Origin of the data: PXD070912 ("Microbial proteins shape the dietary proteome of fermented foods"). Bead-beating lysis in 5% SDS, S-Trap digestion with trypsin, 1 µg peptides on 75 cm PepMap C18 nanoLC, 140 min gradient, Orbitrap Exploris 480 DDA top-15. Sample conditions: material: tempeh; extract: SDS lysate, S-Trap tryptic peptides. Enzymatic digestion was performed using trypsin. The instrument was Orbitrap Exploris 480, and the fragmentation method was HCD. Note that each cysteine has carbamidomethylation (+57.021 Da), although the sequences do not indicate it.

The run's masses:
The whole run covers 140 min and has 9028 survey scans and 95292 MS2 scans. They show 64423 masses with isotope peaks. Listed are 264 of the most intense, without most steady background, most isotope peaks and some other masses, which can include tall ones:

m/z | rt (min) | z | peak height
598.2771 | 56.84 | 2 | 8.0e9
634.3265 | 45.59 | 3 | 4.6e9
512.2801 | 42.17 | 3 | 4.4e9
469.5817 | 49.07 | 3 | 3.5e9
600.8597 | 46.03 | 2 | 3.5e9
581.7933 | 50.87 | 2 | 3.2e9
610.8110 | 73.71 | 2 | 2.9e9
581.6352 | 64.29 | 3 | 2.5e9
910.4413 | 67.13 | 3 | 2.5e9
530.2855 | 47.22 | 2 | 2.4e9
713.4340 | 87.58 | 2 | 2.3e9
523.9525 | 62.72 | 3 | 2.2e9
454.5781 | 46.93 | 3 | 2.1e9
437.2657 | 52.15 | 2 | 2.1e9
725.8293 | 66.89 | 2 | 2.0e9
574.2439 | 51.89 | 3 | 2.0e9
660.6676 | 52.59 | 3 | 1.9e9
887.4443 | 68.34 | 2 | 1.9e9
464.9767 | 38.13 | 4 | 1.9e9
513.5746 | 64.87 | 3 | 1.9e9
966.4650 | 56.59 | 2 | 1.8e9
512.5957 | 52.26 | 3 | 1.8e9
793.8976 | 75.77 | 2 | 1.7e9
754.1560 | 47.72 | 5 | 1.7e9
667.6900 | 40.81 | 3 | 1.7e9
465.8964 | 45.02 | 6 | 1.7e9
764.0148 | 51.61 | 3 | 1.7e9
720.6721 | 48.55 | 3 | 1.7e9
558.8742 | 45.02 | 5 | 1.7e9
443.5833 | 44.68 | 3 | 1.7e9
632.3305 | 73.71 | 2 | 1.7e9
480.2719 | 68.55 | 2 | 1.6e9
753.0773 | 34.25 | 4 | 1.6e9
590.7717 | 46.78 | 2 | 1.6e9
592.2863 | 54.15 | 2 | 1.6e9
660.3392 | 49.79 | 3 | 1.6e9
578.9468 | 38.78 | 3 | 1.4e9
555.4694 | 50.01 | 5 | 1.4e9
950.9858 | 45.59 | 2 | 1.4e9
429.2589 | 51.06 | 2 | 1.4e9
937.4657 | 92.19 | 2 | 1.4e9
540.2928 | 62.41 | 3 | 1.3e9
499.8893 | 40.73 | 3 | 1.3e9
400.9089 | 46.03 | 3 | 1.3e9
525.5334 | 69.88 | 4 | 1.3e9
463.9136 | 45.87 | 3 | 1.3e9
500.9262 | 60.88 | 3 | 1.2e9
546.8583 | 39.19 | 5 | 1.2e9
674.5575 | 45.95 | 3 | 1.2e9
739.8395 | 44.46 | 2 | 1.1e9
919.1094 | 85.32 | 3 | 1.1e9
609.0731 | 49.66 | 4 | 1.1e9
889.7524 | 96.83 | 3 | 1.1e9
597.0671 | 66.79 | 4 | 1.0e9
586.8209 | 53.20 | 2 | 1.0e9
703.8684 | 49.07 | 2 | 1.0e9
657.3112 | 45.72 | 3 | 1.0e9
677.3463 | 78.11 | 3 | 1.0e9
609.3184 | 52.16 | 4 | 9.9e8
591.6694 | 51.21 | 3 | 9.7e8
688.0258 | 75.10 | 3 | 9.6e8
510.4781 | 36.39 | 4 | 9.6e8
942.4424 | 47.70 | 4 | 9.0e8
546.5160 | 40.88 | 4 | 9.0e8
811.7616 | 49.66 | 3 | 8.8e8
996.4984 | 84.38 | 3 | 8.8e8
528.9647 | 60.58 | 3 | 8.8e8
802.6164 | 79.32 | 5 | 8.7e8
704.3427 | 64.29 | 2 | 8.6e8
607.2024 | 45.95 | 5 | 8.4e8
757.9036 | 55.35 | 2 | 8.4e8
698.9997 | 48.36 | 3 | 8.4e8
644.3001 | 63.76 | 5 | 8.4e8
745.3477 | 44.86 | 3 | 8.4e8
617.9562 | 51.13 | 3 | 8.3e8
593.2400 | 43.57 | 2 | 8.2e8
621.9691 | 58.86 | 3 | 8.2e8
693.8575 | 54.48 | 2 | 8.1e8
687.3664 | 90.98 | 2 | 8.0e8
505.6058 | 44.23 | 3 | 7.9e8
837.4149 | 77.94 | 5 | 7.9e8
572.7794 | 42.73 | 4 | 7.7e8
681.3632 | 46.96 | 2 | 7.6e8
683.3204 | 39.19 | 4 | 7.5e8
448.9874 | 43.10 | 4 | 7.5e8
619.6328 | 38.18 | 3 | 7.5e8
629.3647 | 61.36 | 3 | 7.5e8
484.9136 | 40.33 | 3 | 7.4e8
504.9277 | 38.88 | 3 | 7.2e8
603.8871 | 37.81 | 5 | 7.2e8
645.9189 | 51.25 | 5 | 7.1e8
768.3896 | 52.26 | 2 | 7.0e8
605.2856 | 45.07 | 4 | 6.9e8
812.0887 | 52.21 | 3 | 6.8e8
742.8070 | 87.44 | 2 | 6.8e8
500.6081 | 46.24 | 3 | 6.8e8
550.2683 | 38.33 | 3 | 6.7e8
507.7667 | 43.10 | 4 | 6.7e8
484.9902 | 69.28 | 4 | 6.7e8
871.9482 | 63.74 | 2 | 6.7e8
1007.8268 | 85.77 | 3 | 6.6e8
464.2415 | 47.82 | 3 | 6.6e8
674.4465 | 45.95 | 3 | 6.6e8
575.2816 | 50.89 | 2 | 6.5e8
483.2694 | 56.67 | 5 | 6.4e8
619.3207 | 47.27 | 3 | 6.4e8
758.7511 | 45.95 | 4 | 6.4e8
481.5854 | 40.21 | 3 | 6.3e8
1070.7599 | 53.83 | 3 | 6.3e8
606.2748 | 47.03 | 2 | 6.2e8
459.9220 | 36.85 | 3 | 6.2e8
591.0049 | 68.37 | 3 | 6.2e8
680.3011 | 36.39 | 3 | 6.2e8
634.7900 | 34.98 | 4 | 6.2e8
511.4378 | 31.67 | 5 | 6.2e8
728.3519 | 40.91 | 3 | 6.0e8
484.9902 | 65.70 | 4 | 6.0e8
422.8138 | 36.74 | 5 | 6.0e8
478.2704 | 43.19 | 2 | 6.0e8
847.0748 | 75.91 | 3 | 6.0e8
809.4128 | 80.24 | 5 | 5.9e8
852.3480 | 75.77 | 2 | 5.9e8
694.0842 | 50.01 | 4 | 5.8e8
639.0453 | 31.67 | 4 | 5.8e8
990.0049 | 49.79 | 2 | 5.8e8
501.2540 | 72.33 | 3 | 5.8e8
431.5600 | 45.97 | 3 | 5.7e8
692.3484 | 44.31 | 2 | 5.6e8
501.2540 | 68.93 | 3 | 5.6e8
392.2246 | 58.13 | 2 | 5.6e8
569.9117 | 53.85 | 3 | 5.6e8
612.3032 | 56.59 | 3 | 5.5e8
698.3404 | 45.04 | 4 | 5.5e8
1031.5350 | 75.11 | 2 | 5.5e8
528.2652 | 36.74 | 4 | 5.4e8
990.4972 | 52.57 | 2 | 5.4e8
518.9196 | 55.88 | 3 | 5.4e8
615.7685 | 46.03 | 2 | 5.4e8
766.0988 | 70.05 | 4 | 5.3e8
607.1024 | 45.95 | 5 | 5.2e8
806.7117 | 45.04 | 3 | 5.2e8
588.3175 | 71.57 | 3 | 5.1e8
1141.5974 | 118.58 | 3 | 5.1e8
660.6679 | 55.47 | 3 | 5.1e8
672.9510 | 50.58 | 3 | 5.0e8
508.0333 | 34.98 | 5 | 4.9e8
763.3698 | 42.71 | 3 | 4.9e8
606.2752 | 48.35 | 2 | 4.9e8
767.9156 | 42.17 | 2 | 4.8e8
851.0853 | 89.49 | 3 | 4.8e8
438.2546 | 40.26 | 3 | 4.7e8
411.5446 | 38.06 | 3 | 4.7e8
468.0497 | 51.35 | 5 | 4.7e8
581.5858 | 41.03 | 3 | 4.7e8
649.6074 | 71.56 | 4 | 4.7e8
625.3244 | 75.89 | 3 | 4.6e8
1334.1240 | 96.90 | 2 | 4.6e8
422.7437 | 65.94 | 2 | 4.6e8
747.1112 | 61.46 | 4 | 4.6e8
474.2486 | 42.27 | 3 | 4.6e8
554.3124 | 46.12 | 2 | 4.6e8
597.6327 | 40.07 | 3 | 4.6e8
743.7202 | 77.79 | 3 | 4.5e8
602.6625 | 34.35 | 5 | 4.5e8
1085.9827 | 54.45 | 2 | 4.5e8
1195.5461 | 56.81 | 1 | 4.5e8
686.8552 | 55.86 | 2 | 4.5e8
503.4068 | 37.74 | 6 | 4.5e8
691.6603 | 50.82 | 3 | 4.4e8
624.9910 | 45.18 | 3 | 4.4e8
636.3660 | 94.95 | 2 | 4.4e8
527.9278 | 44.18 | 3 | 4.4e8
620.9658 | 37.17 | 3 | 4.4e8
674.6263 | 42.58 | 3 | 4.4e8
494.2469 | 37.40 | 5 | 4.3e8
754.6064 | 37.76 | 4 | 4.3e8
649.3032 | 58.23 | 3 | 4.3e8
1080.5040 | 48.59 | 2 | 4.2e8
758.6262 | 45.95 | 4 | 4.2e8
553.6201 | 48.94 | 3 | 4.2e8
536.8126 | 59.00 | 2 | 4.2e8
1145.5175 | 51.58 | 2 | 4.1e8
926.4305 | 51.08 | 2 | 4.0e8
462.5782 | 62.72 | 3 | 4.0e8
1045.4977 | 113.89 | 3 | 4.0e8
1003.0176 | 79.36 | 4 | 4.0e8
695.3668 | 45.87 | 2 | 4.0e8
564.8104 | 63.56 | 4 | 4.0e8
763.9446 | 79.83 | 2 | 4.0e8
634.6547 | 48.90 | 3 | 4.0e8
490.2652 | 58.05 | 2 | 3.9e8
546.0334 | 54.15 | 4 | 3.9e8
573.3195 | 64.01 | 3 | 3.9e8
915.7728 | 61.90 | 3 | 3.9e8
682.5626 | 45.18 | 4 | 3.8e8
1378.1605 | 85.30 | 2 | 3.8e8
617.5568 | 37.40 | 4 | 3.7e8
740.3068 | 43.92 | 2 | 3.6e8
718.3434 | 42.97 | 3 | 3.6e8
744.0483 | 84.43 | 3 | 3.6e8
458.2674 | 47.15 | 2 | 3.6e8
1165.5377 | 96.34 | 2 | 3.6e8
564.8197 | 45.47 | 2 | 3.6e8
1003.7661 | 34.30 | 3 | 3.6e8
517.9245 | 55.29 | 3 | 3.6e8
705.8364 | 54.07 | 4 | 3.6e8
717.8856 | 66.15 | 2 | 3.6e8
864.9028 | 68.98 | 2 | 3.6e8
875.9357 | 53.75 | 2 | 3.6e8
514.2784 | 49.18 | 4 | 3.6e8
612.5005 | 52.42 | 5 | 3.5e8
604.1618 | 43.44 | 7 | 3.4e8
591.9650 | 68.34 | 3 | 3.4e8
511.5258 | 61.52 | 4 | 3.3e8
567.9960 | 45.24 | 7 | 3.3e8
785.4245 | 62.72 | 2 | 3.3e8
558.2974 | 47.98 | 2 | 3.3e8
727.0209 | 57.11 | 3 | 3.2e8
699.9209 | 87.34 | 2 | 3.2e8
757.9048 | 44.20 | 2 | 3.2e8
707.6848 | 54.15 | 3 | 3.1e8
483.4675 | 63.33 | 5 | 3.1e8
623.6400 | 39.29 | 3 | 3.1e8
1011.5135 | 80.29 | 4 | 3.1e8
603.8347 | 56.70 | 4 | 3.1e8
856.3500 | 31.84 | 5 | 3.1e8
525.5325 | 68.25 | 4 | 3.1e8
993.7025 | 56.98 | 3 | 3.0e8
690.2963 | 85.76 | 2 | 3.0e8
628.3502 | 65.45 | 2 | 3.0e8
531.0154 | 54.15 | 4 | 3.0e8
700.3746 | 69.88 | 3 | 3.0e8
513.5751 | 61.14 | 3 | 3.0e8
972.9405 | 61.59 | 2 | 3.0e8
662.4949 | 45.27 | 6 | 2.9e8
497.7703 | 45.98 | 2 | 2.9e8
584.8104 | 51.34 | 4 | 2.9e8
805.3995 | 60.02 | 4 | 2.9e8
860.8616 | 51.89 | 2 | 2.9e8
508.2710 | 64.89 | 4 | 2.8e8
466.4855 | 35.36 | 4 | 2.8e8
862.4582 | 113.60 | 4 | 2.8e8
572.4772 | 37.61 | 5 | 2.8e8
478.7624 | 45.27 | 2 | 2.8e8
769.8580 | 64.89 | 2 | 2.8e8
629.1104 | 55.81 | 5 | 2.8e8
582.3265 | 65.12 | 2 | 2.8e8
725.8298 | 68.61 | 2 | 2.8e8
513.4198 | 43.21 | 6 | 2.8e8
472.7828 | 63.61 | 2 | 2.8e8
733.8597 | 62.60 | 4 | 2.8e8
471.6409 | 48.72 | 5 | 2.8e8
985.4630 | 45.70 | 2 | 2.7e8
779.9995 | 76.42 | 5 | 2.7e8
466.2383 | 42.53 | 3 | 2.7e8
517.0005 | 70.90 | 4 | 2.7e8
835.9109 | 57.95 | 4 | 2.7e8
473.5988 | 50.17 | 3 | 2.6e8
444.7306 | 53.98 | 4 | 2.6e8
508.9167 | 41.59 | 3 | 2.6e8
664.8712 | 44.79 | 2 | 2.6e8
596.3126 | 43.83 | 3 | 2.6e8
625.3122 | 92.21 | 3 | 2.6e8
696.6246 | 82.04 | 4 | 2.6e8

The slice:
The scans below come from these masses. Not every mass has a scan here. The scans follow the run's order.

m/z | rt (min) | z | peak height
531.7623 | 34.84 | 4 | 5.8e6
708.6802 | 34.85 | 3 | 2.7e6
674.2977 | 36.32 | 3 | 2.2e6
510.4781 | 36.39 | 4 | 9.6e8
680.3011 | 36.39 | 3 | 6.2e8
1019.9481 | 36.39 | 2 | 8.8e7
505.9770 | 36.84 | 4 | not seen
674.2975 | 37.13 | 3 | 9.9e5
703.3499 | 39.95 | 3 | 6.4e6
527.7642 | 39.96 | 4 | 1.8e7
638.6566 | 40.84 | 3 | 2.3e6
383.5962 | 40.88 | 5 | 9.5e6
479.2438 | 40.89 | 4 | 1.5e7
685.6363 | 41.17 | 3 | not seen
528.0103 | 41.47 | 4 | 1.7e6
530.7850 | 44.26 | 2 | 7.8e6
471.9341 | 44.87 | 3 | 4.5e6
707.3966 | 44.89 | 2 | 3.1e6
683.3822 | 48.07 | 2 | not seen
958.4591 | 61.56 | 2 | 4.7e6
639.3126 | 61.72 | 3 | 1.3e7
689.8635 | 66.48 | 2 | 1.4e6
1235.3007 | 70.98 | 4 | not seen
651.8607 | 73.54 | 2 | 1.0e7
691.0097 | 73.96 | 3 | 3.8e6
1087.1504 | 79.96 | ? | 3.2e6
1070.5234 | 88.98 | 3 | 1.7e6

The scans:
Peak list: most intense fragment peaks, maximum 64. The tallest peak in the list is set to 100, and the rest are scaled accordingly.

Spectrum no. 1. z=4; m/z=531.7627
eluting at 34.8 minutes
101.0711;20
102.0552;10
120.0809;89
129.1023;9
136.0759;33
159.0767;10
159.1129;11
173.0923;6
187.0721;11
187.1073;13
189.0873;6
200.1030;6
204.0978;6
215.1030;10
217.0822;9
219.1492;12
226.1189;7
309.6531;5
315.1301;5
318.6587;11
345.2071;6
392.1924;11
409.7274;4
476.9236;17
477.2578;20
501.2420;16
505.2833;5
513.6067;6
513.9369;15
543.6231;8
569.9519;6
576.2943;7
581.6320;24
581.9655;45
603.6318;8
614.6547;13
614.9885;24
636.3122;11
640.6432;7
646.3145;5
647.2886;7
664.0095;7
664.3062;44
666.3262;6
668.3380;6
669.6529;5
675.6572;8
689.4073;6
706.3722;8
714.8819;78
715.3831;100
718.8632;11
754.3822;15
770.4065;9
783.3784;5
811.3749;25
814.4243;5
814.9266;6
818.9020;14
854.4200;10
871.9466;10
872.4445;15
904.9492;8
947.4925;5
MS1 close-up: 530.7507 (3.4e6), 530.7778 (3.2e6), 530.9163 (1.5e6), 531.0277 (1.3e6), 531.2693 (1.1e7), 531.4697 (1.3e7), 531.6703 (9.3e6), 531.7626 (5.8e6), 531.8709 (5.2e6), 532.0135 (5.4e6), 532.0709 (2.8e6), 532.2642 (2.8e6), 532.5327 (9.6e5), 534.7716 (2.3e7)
Labelled peaks: 102.0552 imm E, 159.1129 a2, 187.1073 b2, 569.9519 y16^3+, 603.6318 y17^3+, 668.3380 y12^2+, 675.6572 y19^3+, 718.8632 y13^2+, 754.3822 y14^2+, 818.9020 y15^2+, 854.4200 y16^2+, 904.9492 y17^2+
Candidate peptides:
  VSETAEATANKAAEM(ox)KEATR | probable, 90%

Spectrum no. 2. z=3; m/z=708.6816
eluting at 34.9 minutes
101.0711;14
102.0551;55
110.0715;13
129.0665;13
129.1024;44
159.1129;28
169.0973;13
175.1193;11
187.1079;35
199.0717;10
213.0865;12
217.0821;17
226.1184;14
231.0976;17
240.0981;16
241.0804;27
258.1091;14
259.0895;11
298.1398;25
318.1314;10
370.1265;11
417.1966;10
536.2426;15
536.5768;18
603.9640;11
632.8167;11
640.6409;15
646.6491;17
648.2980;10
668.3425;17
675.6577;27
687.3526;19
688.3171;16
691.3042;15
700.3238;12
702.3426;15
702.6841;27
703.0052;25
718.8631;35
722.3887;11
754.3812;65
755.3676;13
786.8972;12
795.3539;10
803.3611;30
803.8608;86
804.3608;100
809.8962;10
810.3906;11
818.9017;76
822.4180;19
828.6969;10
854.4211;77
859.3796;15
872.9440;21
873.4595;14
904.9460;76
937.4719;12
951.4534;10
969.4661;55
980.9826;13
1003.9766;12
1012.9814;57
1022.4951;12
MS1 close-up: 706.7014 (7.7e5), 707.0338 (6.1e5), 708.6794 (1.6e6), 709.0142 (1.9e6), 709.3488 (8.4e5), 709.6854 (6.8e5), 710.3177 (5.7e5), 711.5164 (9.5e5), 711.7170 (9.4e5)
Same neutral mass as scan 1, at another charge and at about the same time. The peaks in common include scan 1's b2, y12^2+, y13^2+, y14^2+, y15^2+, y16^2+, y17^2+ and y19^3+.
Labelled peaks: 102.0551 imm E, 159.1129 a2, 169.0973 b2-H2O, 175.1193 y1, 187.1079 b2, 199.0717 internal-SE-H2O, 213.0865 internal-ET-H2O, 217.0821 internal-SE, 231.0976 internal-ET, 298.1398 b3-H2O, 318.1314 internal-SET, 417.1966 b4, 632.8167 y11^2+, 646.6491 y18^3+, 668.3425 y12^2+, 675.6577 y19^3+, 688.3171 b7, 703.0052 prec-NH3^3+, 718.8631 y13^2+, 754.3812 y14^2+, 809.8962 y15-H2O^2+, 810.3906 y15-NH3^2+, 818.9017 y15^2+, 822.4180 y16-CH4SO^2+, 854.4211 y16^2+, 872.9440 y17-CH4SO^2+, 904.9460 y17^2+, 937.4719 y18-CH4SO^2+, 951.4534 y8, 969.4661 y18^2+, 980.9826 y19-CH4SO^2+, 1003.9766 y19-H2O^2+, 1012.9814 y19^2+, 1022.4951 y9
Candidate peptides:
  VSETAEATANKAAEM(ox)KEATR | secure, 99%

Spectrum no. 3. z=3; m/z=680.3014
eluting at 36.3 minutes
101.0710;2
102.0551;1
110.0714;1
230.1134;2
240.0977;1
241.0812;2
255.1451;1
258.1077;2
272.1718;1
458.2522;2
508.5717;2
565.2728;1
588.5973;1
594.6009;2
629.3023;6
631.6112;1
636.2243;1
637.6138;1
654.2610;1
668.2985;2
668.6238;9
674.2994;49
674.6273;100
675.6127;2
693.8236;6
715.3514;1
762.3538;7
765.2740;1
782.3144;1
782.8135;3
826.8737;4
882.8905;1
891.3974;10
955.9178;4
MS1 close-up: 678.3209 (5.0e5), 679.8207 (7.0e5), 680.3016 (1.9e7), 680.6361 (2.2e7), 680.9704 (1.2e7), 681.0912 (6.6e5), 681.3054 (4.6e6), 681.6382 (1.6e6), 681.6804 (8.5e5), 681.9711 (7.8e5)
Labelled peaks: 101.0710 a1, 102.0551 imm E, 110.0714 imm H, 230.1134 a2, 240.0977 b2-H2O, 241.0812 b2-NH3, 255.1451 y2-NH3, 258.1077 b2, 272.1718 y2, 458.2522 y3, 565.2728 y8^2+, 594.6009 y13^3+, 629.3023 y9^2+, 636.2243 b5-NH3, 637.6138 y14^3+, 654.2610 b10-NH3^2+, 674.2994 prec-H2O^3+, 674.6273 prec-NH3^3+, 693.8236 y10^2+, 715.3514 y5, 762.3538 y11^2+, 765.2740 b6-NH3, 782.3144 b12-H2O^2+, 782.8135 b12-NH3^2+, 826.8737 y12^2+, 882.8905 y13-NH3^2+, 891.3974 y13^2+, 955.9178 y14^2+
Candidate peptides:
  QEEEHEQREEQEWPR | secure, 99%

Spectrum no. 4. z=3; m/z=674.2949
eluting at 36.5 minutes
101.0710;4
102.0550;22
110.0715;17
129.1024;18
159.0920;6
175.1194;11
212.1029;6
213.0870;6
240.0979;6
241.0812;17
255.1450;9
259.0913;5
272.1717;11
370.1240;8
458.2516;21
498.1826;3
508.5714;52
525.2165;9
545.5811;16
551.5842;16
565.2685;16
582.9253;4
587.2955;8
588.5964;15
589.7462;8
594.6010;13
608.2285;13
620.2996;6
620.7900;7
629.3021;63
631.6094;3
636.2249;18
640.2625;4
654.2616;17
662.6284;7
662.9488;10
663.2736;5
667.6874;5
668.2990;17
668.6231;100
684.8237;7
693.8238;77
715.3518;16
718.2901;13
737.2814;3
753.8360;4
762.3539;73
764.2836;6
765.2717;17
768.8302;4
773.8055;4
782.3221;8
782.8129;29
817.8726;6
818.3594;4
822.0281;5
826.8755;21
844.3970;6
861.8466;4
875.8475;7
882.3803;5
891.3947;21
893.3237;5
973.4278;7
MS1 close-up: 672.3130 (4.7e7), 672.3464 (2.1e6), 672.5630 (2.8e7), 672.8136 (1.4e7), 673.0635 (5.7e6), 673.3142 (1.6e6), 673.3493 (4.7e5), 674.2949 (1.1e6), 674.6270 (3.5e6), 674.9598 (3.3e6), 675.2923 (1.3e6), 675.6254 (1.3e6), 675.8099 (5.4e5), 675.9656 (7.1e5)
Relative to scan 3, this peptide measures about 18.02 Da lighter. Recurring here: scan 3's y2, y3, y5, y8^2+, y9^2+, y10^2+ and y11^2+. Moved by the same mass, divided by the ion's charge: that scan's y12^2+ to 817.8726, y13^2+ to 882.3803, y13^3+ to 588.5964, y14^3+ to 631.6094.
Labelled peaks: 101.0710 a1, 102.0550 imm E, 110.0715 imm H, 159.0920 imm W, 175.1194 y1, 240.0979 b2-H2O, 241.0812 b2-NH3, 255.1450 y2-NH3, 259.0913 internal-EE, 272.1717 y2, 370.1240 b3-NH3, 458.2516 y3, 498.1826 b4, 545.5811 y12^3+, 565.2685 y8^2+, 587.2955 y4, 588.5964 y13^3+, 620.2996 y9-H2O^2+, 620.7900 y9-NH3^2+, 629.3021 y9^2+, 631.6094 y14^3+, 668.2990 prec-H2O^3+, 668.6231 prec-NH3^3+, 684.8237 y10-H2O^2+, 693.8238 y10^2+, 715.3518 y5, 753.8360 y11-NH3^2+, 762.3539 y11^2+, 764.2836 b6, 773.8055 b12-NH3^2+, 782.3221 b12^2+, 817.8726 y12^2+, 844.3970 y6, 882.3803 y13^2+, 973.4278 y7
Candidate peptides:
  QEEE(-h2o)HEQREEQEWPR | uncertain, 60%
  QE(-h2o)EEHEQREEQEWPR | outside chance, 15%
  QEE(-h2o)EHEQREEQEWPR | outside chance, 15%
Localization is not certain.

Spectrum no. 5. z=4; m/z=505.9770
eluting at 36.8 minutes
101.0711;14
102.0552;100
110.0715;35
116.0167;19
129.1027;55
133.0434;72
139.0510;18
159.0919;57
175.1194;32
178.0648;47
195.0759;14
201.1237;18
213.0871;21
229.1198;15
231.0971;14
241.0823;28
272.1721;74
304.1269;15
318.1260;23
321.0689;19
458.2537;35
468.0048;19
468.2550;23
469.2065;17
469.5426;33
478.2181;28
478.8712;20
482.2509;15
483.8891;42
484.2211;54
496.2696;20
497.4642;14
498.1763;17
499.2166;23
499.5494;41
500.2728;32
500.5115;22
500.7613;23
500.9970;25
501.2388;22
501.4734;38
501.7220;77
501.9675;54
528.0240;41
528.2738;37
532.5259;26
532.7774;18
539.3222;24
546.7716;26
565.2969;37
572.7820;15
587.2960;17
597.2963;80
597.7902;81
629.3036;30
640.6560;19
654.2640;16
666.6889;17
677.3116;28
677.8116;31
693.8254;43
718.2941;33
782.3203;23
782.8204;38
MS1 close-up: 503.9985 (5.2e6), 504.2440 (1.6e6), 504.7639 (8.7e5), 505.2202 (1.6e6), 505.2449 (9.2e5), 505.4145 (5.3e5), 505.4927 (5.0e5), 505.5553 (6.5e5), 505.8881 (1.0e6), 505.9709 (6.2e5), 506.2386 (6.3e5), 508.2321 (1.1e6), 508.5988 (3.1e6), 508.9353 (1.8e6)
Labelled peaks: 101.0711 a1, 102.0552 imm E, 110.0715 imm H, 159.0919 imm W, 175.1194 y1, 241.0823 b2-NH3, 272.1721 y2, 318.1260 b5^2+, 458.2537 y3, 478.2181 y7-H2O^2+, 478.8712 b11^3+, 501.4734 prec-H2O^4+, 501.7220 prec-NH3^4+, 587.2960 y4, 629.3036 y9^2+, 693.8254 y10^2+, 782.3203 b12^2+, 782.8204 b12^2+ isotope
Candidate peptides:
  QEE(-h2o)EHEQREEQEWPR | uncertain, 40%
  QEEE(-h2o)HEQREEQEWPR | uncertain, 40%
  QE(-h2o)EEHEQREEQEWPR | outside chance, 10%
Localization is not certain.

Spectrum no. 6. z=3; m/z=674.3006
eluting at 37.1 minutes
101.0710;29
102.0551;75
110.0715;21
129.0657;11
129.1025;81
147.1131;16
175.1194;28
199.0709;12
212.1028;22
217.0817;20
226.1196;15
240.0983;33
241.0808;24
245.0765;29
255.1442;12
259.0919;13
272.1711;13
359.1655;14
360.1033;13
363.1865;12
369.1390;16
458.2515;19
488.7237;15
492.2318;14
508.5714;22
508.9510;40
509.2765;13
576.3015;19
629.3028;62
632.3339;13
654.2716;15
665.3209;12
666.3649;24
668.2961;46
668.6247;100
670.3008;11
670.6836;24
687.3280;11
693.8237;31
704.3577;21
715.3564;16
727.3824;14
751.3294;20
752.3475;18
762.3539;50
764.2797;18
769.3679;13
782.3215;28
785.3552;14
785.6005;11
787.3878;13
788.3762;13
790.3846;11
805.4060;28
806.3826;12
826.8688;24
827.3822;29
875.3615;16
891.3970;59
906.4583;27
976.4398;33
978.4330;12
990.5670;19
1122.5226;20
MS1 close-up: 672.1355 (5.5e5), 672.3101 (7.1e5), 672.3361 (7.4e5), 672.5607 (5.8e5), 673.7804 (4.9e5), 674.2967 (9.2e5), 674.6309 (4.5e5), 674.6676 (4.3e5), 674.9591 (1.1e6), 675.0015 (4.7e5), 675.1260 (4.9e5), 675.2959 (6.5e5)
Against scan 3, the neutral mass is about 18.00 Da lighter. Recurring here: scan 3's y2, y3, y5, y9^2+, y10^2+, y11^2+, y12^2+ and y13^2+. Shifted by that mass: that scan's b2 to 240.0983.
Labelled peaks: 101.0710 a1, 102.0551 imm E, 110.0715 imm H, 175.1194 y1, 212.1028 a2, 240.0983 b2, 241.0808 internal-E(-h2o)E, 255.1442 y2-NH3, 259.0919 internal-EE, 272.1711 y2, 369.1390 b3, 458.2515 y3, 629.3028 y9^2+, 668.2961 prec-H2O^3+, 668.6247 prec-NH3^3+, 693.8237 y10^2+, 715.3564 y5, 762.3539 y11^2+, 764.2797 b6, 782.3215 b12^2+, 826.8688 y12^2+, 875.3615 b13^2+, 891.3970 y13^2+
Candidate peptides:
  QE(-h2o)EEHEQREEQEWPR | probable, 85%
  QEE(-h2o)EHEQREEQEWPR | outside chance, 5%
Localization is not certain.

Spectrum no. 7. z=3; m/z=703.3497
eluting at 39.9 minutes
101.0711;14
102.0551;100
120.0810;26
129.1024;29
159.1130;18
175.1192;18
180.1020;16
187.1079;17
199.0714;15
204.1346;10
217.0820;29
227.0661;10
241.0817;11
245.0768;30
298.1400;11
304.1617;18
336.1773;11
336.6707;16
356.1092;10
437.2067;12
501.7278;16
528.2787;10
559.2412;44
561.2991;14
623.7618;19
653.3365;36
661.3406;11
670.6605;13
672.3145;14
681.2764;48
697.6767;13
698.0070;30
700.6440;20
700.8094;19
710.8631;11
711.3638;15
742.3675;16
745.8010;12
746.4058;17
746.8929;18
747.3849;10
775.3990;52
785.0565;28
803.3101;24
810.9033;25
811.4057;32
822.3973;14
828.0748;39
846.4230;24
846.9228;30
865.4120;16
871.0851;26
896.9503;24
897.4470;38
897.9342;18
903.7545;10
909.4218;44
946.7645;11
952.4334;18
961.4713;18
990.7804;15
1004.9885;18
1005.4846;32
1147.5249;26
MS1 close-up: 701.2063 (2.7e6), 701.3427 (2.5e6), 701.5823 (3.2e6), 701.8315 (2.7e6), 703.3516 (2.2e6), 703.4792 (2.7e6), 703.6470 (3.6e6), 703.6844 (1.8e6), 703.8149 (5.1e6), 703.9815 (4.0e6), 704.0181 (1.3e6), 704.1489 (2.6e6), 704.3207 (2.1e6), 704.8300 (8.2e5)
Against scan 1, the neutral mass is about 15.99 Da lighter. The peaks in common include scan 1's b2. Moved by the same mass, divided by the ion's charge: that scan's y13^2+ to 710.8631, y15^2+ to 810.9033, y16^2+ to 846.4230, y17^2+ to 896.9503.
Labelled peaks: 102.0551 imm E, 159.1130 a2, 175.1192 y1, 187.1079 b2, 298.1400 b3-H2O, 697.6767 prec-NH3^3+, 698.0070 prec-NH3^3+ isotope, 710.8631 y13^2+, 711.3638 y13^2+ isotope, 810.9033 y15^2+, 811.4057 y15^2+ isotope, 846.4230 y16^2+, 846.9228 y16^2+ isotope, 896.9503 y17^2+, 897.4470 y17^2+ isotope, 961.4713 y18^2+, 1004.9885 y19^2+, 1005.4846 y19^2+ isotope
Candidate peptides:
  VSETAEATANKAAEMKEATR | probable, 90%

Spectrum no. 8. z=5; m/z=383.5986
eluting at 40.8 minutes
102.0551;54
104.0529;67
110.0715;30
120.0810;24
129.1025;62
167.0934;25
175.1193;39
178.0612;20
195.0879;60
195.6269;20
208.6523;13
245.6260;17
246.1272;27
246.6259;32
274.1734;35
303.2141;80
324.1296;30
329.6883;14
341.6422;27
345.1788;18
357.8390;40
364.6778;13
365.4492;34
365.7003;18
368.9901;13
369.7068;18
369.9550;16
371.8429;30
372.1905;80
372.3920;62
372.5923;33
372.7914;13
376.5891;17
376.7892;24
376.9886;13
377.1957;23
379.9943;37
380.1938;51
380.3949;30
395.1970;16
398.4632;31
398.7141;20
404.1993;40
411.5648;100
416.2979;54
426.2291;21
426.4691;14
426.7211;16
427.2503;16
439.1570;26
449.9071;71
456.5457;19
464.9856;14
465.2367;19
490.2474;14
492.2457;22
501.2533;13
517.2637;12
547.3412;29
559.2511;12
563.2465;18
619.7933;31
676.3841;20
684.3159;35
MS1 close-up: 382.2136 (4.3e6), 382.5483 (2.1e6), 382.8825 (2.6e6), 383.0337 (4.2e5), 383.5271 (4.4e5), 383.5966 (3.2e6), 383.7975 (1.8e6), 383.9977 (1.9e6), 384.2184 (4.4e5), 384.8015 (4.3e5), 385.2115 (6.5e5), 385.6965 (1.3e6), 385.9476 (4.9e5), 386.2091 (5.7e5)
Labelled peaks: 102.0551 imm E, 104.0529 imm M, 110.0715 imm H, 167.0934 a2, 175.1193 y1, 195.0879 b2, 208.6523 y3^2+, 274.1734 y4^2+, 303.2141 y2, 324.1296 b3, 329.6883 y5-H2O^2+, 341.6422 b6^2+, 372.1905 y15^5+, 372.3920 y15^5+ isotope, 372.5923 y15^5+ 2nd isotope, 372.7914 y15^5+ 3rd isotope, 379.9943 prec-H2O^5+, 380.1938 prec-NH3^5+, 380.3949 prec-NH3^5+ isotope, 411.5648 y10^3+, 416.2979 y3, 439.1570 b4, 449.9071 y11^3+, 456.5457 b12^3+, 547.3412 y4, 563.2465 b10^2+, 619.7933 b11^2+, 676.3841 y5, 684.3159 b12^2+
Candidate peptides:
  GHEDKDARDTLEMIKR | secure, 99%

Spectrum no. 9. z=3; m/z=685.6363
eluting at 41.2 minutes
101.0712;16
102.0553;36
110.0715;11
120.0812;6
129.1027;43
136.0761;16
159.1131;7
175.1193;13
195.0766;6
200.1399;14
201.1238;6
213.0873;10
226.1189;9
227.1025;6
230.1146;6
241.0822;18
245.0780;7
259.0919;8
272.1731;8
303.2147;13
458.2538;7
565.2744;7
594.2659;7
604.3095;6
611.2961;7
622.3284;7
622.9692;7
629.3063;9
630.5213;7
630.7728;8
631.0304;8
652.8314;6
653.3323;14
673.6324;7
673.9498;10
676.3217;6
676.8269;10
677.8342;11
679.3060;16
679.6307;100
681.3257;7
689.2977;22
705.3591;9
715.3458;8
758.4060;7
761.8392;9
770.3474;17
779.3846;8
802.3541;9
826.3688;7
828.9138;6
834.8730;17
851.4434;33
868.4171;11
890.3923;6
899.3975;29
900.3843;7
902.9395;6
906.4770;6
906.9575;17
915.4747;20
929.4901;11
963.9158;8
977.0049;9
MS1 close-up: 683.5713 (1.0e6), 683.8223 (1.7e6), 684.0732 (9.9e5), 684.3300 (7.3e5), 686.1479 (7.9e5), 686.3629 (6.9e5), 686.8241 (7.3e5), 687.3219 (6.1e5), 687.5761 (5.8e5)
Relative to scan 3, the neutral mass is about 16.00 Da heavier. Shared peaks include scan 3's y2, y3, y5, y8^2+ and y9^2+. Shifted by that mass, divided by the ion's charge: scan 3's y11^2+ to 770.3474, y12^2+ to 834.8730, y13^2+ to 899.3975, y14^2+ to 963.9158.
Labelled peaks: 101.0712 a1, 102.0553 imm E, 110.0715 imm H, 175.1193 y1, 230.1146 a2, 241.0822 b2-NH3, 272.1731 y2, 458.2538 y3, 565.2744 y8^2+, 629.3063 y9^2+, 679.6307 prec-H2O^3+, 715.3458 y5, 761.8392 y11-NH3^2+, 770.3474 y11^2+, 834.8730 y12^2+, 890.3923 y13-H2O^2+, 899.3975 y13^2+, 963.9158 y14^2+
Candidate peptides:
  QEEEH(ox)EQREEQEWPR | favoured, 70%

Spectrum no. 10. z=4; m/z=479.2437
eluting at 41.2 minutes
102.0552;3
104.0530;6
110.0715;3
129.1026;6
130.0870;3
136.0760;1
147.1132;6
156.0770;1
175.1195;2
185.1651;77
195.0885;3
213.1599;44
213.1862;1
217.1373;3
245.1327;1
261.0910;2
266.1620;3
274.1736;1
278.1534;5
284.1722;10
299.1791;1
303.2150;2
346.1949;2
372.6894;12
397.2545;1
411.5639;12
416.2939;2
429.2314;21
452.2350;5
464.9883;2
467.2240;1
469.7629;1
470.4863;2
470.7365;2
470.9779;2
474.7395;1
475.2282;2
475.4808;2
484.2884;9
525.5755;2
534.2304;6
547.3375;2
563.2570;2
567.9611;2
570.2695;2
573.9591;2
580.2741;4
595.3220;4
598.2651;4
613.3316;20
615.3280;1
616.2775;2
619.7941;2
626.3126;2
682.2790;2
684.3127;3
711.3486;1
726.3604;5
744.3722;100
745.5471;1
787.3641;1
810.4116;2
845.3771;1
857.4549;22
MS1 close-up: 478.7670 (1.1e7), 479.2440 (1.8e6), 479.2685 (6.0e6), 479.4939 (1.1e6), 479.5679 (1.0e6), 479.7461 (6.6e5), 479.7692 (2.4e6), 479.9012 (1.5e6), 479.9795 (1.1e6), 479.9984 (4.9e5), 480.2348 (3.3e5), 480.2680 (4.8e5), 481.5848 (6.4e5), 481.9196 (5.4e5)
Same neutral mass as scan 8, in a different charge state and at about the same time. The peaks in common include that scan's b11^2+, b12^2+, y1, y2, y3, y4, y4^2+ and y10^3+.
Labelled peaks: 102.0552 imm E, 104.0530 imm M, 110.0715 imm H, 175.1195 y1, 195.0885 b2, 274.1736 y4^2+, 303.2150 y2, 411.5639 y10^3+, 416.2939 y3, 464.9883 y15^4+, 474.7395 prec-H2O^4+, 547.3375 y4, 563.2570 b10^2+, 573.9591 y14^3+, 619.7941 b11^2+, 682.2790 b6, 684.3127 b12^2+
Candidate peptides:
  GHEDKDARDTLEMIKR | probable, 90%
Likely co-fragmented peptide: VLMESIHK, charge 2, m/z 478.77; its peaks: 147.1132 y1, 213.1599 b2, 284.1722 y2, 397.2545 y3, 484.2884 y4, 613.3316 y5, 744.3722 y6, 857.4549 y7

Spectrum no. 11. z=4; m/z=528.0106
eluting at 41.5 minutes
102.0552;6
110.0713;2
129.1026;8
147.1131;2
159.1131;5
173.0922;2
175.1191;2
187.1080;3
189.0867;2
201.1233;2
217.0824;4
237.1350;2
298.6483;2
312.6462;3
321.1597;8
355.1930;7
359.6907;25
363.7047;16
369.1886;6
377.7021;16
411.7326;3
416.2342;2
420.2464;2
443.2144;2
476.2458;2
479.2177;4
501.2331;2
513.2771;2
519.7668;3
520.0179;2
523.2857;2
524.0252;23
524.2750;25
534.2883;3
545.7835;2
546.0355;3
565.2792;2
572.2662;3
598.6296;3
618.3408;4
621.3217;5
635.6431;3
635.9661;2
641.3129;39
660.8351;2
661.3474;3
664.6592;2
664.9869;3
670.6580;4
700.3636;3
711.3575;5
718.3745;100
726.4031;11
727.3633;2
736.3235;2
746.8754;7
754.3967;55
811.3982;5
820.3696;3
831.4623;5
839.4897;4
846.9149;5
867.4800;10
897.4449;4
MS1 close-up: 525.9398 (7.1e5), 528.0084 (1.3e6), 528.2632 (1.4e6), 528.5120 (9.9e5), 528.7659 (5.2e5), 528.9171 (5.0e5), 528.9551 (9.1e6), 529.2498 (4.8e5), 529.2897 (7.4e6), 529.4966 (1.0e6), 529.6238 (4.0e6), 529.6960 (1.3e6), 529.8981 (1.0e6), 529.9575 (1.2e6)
Relative to scan 7, the neutral mass is about 0.99 Da heavier. Recurring here: that scan's b2 and y1. Moved by the same mass, divided by the ion's charge: that scan's y13^2+ to 711.3575, y15^2+ to 811.3982, y16^2+ to 846.9149, y17^2+ to 897.4449.
Labelled peaks: 102.0552 imm E, 159.1131 a2, 175.1191 y1, 187.1080 b2, 476.2458 y4, 598.6296 y17^3+, 660.8351 y12^2+, 670.6580 y19^3+, 711.3575 y13^2+, 746.8754 y14^2+, 811.3982 y15^2+, 846.9149 y16^2+, 897.4449 y17^2+
Candidate peptides:
  VSETAEATAN(deam)KAAEMKEATR | favoured, 75%

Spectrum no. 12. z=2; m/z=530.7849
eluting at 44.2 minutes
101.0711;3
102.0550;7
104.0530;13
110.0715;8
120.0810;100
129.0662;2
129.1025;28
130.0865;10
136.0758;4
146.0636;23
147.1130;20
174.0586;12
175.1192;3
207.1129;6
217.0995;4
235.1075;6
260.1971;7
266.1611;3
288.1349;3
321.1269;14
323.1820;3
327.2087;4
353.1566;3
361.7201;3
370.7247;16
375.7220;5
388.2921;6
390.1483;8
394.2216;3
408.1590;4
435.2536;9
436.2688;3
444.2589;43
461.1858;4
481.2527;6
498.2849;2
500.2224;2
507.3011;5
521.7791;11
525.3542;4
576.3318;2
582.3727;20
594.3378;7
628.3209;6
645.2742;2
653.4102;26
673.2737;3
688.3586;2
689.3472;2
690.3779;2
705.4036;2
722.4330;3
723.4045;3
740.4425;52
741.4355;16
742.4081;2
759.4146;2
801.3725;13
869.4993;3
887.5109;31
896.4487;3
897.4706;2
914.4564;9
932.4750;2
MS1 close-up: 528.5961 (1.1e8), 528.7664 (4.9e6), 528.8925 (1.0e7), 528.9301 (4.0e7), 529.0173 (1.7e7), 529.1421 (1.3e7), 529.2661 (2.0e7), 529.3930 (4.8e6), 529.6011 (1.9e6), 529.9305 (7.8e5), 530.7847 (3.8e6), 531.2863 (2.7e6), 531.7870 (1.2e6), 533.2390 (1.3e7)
Labelled peaks: 101.0711 internal-AG-CO, 104.0530 imm M, 110.0715 imm H, 120.0810 imm F, 129.0662 internal-AG, 129.1025 y1-H2O, 130.0865 y1-NH3, 146.0636 a1, 147.1130 y1, 174.0586 b1, 207.1129 internal-FS-CO, 217.0995 internal-FS-H2O, 235.1075 internal-FS, 260.1971 y2, 266.1611 internal-HK, 321.1269 b2, 323.1820 internal-GHK, 327.2087 y6^2+, 353.1566 internal-SAGH, 361.7201 y7-H2O^2+, 370.7247 y7^2+, 388.2921 y3, 390.1483 b3-H2O, 394.2216 internal-AGHK, 408.1590 b3, 435.2536 y8-H2O^2+, 436.2688 internal-GHKI, 444.2589 y8^2+, 461.1858 b4-H2O, 521.7791 prec-H2O^2+, 525.3542 y4, 582.3727 y5, 653.4102 y6, 673.2737 b6, 722.4330 y7-H2O, 740.4425 y7, 801.3725 b7, 869.4993 y8-H2O, 887.5109 y8, 896.4487 b8-H2O, 914.4564 b8
Candidate peptides:
  (ac)-MFSAGHKIK | secure, 99%

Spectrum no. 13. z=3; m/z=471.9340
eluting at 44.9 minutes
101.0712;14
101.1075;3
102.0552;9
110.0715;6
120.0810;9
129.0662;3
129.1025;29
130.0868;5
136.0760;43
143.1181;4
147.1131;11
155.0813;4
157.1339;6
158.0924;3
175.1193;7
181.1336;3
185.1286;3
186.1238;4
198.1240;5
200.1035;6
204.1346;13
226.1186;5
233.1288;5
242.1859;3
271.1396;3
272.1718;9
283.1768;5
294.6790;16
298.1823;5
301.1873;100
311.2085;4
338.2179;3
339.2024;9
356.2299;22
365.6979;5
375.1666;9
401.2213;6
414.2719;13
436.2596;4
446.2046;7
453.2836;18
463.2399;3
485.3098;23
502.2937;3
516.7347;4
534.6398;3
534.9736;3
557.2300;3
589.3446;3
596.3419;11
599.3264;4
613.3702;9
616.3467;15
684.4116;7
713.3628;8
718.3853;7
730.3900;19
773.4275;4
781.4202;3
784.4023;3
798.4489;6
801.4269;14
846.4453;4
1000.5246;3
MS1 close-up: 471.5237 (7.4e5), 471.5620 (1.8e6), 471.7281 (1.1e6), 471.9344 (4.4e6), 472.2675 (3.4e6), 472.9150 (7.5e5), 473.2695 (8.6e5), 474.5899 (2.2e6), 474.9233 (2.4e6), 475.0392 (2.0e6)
Labelled peaks: 101.0712 imm Q, 101.1075 a1, 129.1025 y1-H2O, 130.0868 y1-NH3, 136.0760 imm Y, 147.1131 y1, 155.0813 internal-PG, 157.1339 internal-AL-CO, 185.1286 internal-AL, 186.1238 y2-H2O, 200.1035 internal-AQ, 204.1346 y2, 242.1859 b2, 271.1396 internal-AQA, 283.1768 y3-H2O, 301.1873 y3, 338.2179 b3-H2O, 339.2024 b3-NH3, 356.2299 b3, 365.6979 b6^2+, 375.1666 internal-NPY, 401.2213 b7^2+, 414.2719 y4, 436.2596 b4-NH3, 446.2046 internal-PYNA, 453.2836 b4, 485.3098 y5, 596.3419 y6-NH3, 599.3264 b5-NH3, 613.3702 y6, 616.3467 b5, 684.4116 y7, 713.3628 b6-NH3, 730.3900 b6, 773.4275 a7, 781.4202 y8-NH3, 784.4023 b7-NH3, 798.4489 y8, 801.4269 b7, 1000.5246 b9
Candidate peptides:
  KLNPYNAQALPGK | secure, 99%

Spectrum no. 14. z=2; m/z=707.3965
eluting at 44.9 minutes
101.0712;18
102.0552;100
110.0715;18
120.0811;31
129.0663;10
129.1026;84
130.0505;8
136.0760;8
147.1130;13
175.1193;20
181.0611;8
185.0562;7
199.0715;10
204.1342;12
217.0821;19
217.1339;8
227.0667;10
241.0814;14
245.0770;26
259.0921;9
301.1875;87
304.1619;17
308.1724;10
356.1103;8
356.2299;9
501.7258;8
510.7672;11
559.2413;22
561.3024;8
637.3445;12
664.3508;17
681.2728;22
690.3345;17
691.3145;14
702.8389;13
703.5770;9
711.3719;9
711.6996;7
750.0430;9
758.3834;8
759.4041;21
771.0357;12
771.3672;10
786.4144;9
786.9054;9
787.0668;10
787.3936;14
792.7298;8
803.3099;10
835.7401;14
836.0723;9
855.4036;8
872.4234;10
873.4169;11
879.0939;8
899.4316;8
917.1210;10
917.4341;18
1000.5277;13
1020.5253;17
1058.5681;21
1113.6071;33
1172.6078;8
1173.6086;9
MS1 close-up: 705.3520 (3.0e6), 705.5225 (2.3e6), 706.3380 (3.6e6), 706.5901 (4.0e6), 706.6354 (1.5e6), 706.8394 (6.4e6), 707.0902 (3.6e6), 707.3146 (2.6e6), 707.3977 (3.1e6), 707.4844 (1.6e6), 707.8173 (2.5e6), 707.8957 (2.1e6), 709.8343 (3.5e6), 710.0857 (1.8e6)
Same neutral mass as scan 13, in a different charge state and at about the same time. The peaks in common include that scan's b3, b9, y1, y2 and y3.
Labelled peaks: 101.0712 imm Q, 129.1026 y1-H2O, 136.0760 imm Y, 147.1130 y1, 204.1342 y2, 301.1875 y3, 356.2299 b3, 1000.5277 b9, 1058.5681 y10, 1113.6071 b10, 1172.6078 y11, 1173.6086 y11 isotope
Candidate peptides:
  KLNPYNAQALPGK | secure, 99%

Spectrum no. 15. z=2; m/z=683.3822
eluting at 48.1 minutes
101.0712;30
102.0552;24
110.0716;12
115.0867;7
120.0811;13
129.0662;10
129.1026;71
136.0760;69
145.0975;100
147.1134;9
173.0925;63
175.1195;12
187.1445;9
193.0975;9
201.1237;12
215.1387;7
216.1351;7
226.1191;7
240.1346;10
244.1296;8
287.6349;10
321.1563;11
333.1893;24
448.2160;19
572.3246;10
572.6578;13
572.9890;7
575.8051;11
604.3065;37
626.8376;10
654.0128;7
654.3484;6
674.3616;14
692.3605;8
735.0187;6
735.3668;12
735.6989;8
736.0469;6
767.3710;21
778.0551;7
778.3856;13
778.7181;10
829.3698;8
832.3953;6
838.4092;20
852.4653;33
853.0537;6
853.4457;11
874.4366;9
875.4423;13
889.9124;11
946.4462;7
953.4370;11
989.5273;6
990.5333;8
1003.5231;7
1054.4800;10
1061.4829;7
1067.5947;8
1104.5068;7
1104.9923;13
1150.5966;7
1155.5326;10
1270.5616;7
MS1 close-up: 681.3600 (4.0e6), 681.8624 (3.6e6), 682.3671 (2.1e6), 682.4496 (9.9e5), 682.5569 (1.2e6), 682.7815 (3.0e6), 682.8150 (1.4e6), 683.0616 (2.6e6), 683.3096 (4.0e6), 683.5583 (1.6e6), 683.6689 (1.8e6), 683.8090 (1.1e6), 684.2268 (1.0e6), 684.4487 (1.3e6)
Labelled peaks: 101.0712 imm Q, 120.0811 imm F, 129.1026 y1-H2O, 136.0760 imm Y, 147.1134 y1, 626.8376 y11^2+, 674.3616 prec-H2O^2+, 852.4653 y7, 1067.5947 y9
Candidate peptides:
  LGQSKPIYNAFK | probable, 90%

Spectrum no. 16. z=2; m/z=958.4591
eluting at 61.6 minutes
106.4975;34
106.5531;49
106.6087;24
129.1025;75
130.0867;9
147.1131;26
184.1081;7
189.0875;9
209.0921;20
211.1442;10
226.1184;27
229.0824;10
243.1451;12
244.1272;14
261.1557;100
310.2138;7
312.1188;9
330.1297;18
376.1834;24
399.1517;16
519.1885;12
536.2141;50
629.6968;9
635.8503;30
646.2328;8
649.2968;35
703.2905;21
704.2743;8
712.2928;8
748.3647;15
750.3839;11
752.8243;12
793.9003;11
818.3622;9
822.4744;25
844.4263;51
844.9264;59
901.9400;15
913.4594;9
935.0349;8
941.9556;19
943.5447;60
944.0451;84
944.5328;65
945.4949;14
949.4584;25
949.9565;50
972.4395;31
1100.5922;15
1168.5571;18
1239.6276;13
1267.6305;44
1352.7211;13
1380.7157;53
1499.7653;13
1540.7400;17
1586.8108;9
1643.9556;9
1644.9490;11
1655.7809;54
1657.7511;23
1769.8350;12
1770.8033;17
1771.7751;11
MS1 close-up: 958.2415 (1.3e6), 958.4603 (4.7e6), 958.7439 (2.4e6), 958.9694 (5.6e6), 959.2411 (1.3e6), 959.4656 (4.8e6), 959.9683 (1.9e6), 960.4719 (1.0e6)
Labelled peaks: 129.1025 y1-H2O, 130.0867 y1-NH3, 147.1131 y1, 189.0875 internal-TS, 229.0824 b2, 243.1451 y2-H2O, 244.1272 y2-NH3, 261.1557 y2, 312.1188 b3-H2O, 330.1297 b3, 376.1834 y3, 399.1517 b4-H2O, 519.1885 y4-NH3, 536.2141 y4, 635.8503 y11^2+, 646.2328 b7, 649.2968 y5, 748.3647 y6, 750.3839 y14^2+, 793.9003 y15^2+, 844.4263 y16^2+, 844.9264 y16^2+ isotope, 901.9400 y17^2+, 949.4584 prec-H2O^2+, 949.9565 prec-NH3^2+, 972.4395 b10, 1100.5922 y9, 1168.5571 b12, 1239.6276 a13, 1267.6305 b13, 1352.7211 a14, 1380.7157 b14, 1499.7653 y14, 1540.7400 b15, 1586.8108 y15, 1655.7809 b16
Candidate peptides:
  (ac)-ADTSGGDAVRPVVICDNK | secure, 99%

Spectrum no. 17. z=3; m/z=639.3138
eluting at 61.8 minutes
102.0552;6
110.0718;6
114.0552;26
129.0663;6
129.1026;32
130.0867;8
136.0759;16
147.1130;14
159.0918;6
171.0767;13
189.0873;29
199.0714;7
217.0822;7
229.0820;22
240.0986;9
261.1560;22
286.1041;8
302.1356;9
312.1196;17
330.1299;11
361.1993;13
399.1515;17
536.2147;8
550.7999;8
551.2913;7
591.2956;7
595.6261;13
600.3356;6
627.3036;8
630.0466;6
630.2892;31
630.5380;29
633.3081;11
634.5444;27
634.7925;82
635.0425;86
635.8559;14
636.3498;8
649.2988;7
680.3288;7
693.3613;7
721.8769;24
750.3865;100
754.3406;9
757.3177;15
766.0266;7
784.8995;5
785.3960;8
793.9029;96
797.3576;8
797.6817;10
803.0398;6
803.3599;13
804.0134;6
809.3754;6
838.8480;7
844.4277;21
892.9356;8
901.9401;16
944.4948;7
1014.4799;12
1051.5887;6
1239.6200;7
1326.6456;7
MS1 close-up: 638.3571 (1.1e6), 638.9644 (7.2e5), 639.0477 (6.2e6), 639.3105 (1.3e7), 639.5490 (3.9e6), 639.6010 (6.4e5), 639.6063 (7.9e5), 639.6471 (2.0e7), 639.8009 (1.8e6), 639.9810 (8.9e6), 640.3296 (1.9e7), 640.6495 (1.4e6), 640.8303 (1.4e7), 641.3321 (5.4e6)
The same neutral mass as scan 16, in a different charge state and at about the same time. Shared peaks include scan 16's y2, y4, y5, y11^2+, y14^2+, y15^2+, y16^2+ and y17^2+.
Labelled peaks: 114.0552 b1, 129.1026 y1-H2O, 130.0867 y1-NH3, 147.1130 y1, 171.0767 internal-TS-H2O, 189.0873 internal-TS, 199.0714 internal-DT-H2O, 217.0822 internal-DT, 229.0820 b2, 261.1560 y2, 302.1356 a3, 312.1196 b3-H2O, 330.1299 b3, 399.1515 b4-H2O, 536.2147 y4, 550.7999 y9^2+, 600.3356 y10^2+, 633.3081 prec-H2O^3+, 635.8559 y11^2+, 649.2988 y5, 693.3613 y12^2+, 721.8769 y13^2+, 750.3865 y14^2+, 784.8995 y15-H2O^2+, 785.3960 y15-NH3^2+, 793.9029 y15^2+, 844.4277 y16^2+, 892.9356 y17-H2O^2+, 901.9401 y17^2+, 944.4948 y8
Candidate peptides:
  (ac)-ADTSGGDAVRPVVICDNK | secure, 99%

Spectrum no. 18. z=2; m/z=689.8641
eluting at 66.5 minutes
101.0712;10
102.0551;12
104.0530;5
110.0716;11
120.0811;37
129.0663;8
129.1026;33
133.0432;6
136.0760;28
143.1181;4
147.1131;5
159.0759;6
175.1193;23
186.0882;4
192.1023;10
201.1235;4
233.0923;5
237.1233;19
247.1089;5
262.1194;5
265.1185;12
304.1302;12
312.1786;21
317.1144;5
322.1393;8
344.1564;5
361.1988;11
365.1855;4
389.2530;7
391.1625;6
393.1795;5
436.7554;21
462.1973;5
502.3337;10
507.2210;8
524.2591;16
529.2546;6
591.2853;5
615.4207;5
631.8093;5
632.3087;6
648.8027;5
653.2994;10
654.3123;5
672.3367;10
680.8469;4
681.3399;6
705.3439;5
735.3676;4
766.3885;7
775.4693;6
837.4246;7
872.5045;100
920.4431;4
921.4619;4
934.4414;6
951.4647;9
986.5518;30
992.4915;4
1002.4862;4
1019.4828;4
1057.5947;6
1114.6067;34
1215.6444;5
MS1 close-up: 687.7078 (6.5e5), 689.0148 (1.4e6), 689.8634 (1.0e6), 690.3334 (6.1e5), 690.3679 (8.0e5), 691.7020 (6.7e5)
Labelled peaks: 101.0712 internal-GA-CO, 129.0663 internal-GA, 133.0432 imm C(cam), 136.0760 imm Y, 159.0759 internal-TG, 175.1193 y1, 186.0882 internal-AN, 237.1233 a2, 247.1089 b2-H2O, 265.1185 b2, 304.1302 b3-H2O, 322.1393 b3, 344.1564 internal-TGAN, 365.1855 a4, 389.2530 y3, 393.1795 b4, 436.7554 y7^2+, 502.3337 y4, 507.2210 b5, 615.4207 y5, 680.8469 prec-H2O^2+, 681.3399 prec-NH3^2+, 872.5045 y7, 986.5518 y8, 1057.5947 y9, 1114.6067 y10, 1215.6444 y11
Candidate peptides:
  YTGANPCILTIR | secure, 99%

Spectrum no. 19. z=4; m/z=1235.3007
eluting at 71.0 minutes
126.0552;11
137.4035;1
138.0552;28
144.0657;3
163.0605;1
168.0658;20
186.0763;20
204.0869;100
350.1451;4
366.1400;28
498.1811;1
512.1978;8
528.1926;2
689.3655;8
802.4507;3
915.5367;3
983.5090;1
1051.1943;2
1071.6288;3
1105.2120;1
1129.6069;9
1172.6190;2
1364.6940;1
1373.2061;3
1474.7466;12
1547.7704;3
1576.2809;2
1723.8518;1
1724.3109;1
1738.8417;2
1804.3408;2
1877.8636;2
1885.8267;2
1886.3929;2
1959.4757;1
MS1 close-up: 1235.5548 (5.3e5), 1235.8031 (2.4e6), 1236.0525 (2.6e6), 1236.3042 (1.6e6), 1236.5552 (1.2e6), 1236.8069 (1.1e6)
Labelled peaks: no assignments
Candidate peptides: unassigned

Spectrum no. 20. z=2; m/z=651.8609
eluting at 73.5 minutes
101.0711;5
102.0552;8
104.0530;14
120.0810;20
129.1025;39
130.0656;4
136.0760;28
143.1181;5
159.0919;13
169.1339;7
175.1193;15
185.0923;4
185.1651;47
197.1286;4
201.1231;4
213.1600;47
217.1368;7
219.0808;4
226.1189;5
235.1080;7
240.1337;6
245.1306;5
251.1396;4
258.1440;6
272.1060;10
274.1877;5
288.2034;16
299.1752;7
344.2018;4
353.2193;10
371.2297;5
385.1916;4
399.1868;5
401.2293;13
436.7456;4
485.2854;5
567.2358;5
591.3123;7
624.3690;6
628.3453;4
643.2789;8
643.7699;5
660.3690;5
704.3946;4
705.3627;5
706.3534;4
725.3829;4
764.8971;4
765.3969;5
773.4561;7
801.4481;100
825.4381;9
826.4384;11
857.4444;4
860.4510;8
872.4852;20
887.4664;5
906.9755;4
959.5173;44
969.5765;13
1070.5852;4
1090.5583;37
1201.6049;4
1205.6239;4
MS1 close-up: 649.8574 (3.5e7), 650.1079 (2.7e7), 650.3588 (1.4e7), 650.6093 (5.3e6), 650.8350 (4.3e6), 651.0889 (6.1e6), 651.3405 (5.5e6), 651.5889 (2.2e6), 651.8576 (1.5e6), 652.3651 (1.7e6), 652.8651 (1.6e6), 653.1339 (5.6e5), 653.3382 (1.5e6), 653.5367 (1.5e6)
Labelled peaks: 104.0530 imm M, 175.1193 y1, 185.1651 a2, 201.1231 internal-LS, 213.1600 b2, 217.1368 internal-LM-CO, 219.0808 internal-MS, 245.1306 internal-LM, 288.2034 y2, 344.2018 b3, 401.2293 y7^2+, 436.7456 y8^2+, 591.3123 y5, 704.3946 y6, 801.4481 y7, 872.4852 y8, 959.5173 y9, 1090.5583 y10
Candidate peptides:
  VLMSAPLSTDLR | secure, 99%

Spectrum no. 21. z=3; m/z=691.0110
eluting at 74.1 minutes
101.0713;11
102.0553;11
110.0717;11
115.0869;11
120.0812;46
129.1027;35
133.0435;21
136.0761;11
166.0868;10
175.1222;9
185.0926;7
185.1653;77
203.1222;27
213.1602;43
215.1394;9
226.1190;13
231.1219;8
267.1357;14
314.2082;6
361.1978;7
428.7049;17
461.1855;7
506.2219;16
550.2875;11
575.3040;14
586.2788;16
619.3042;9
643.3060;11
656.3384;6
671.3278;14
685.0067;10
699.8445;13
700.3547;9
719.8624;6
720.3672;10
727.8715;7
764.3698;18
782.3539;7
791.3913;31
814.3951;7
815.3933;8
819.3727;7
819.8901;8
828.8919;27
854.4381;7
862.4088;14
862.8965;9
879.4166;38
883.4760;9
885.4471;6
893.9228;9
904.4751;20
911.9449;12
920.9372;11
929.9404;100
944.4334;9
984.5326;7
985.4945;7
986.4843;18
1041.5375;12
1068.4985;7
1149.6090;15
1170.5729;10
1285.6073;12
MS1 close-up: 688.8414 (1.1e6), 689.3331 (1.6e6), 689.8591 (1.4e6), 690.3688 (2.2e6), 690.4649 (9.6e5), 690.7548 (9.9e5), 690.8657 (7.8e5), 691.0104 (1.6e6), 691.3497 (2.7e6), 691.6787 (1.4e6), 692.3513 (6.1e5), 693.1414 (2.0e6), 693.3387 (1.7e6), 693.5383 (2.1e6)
Labelled peaks: 102.0553 imm E, 110.0717 imm H, 185.1653 a2, 213.1602 b2, 215.1394 internal-LT, 314.2082 b3, 461.1855 internal-TTEE, 506.2219 y4, 619.3042 y5, 643.3060 y11^2+, 685.0067 prec-H2O^3+, 699.8445 y12^2+, 764.3698 y13^2+, 791.3913 y7, 819.8901 y14-H2O^2+, 828.8919 y14^2+, 879.4166 y15^2+, 904.4751 y8, 920.9372 y16-H2O^2+, 929.9404 y16^2+, 986.4843 y17^2+, 1041.5375 y9, 1170.5729 y10, 1285.6073 y11
Candidate peptides:
  VLTTEEIDEHLTAISERD | secure, 99%

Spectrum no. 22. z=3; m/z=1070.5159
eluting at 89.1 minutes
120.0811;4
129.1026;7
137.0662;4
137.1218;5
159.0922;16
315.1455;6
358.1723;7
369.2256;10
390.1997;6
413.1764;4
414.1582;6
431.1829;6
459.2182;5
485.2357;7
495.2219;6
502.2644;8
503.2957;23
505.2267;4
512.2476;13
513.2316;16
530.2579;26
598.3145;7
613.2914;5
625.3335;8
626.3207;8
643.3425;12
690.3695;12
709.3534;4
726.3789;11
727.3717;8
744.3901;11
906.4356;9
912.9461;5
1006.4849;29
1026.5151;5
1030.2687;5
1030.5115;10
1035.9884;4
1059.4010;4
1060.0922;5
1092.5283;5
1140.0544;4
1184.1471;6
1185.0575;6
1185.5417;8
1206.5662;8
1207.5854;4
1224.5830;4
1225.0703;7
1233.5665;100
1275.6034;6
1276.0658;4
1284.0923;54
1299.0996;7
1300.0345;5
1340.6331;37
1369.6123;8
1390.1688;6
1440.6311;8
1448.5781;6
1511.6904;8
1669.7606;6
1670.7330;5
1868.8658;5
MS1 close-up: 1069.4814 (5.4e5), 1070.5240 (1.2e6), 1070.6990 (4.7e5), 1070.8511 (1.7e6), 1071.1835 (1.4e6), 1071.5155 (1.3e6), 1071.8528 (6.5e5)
Labelled peaks: 129.1026 y1-H2O, 358.1723 internal-GSNV, 390.1997 y3, 413.1764 b5-H2O, 414.1582 b5-NH3, 431.1829 b5, 502.2644 a6, 505.2267 y4, 512.2476 b6-H2O, 513.2316 b6-NH3, 530.2579 b6, 625.3335 b7-H2O, 626.3207 b7-NH3, 643.3425 b7, 726.3789 b8-H2O, 727.3717 b8-NH3, 744.3901 b8, 906.4356 y7, 1185.0575 y23^2+, 1224.5830 y24-H2O^2+, 1225.0703 y24-NH3^2+, 1233.5665 y24^2+, 1275.6034 y25-NH3^2+, 1284.0923 y25^2+, 1340.6331 y26^2+, 1369.6123 y11, 1390.1688 y27^2+, 1440.6311 y12, 1511.6904 y13, 1669.7606 y15, 1868.8658 y17
Candidate peptides:
  ATGSNVITPGGLAAMAQSAAAYNADCKLDQDK | probable, 90%

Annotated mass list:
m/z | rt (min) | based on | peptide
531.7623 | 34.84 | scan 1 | VSETAEATANKAAEM(ox)KEATR
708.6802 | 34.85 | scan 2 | VSETAEATANKAAEM(ox)KEATR
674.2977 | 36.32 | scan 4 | QEEE(-h2o)HEQREEQEWPR (site uncertain)
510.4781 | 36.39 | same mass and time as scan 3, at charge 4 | QEEEHEQREEQEWPR
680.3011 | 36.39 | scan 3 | QEEEHEQREEQEWPR
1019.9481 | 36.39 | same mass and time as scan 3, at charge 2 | QEEEHEQREEQEWPR
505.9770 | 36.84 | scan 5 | QEE(-h2o)EHEQREEQEWPR (site uncertain)
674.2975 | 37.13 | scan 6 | QE(-h2o)EEHEQREEQEWPR (site uncertain)
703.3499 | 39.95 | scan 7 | VSETAEATANKAAEMKEATR
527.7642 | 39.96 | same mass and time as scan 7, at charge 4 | VSETAEATANKAAEMKEATR
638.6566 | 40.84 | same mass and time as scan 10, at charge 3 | GHEDKDARDTLEMIKR
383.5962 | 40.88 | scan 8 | GHEDKDARDTLEMIKR
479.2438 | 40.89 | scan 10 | GHEDKDARDTLEMIKR
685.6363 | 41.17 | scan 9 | QEEEH(ox)EQREEQEWPR (uncertain)
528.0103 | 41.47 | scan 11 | VSETAEATAN(deam)KAAEMKEATR (uncertain)
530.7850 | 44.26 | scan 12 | (ac)-MFSAGHKIK
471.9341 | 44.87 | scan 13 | KLNPYNAQALPGK
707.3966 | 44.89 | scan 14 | KLNPYNAQALPGK
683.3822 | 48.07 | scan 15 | LGQSKPIYNAFK
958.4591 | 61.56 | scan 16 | (ac)-ADTSGGDAVRPVVICDNK
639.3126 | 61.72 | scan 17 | (ac)-ADTSGGDAVRPVVICDNK
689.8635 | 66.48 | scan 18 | YTGANPCILTIR
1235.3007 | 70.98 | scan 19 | unknown
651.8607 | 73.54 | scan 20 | VLMSAPLSTDLR
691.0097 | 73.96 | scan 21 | VLTTEEIDEHLTAISERD
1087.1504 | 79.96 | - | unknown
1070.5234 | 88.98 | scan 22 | ATGSNVITPGGLAAMAQSAAAYNADCKLDQDK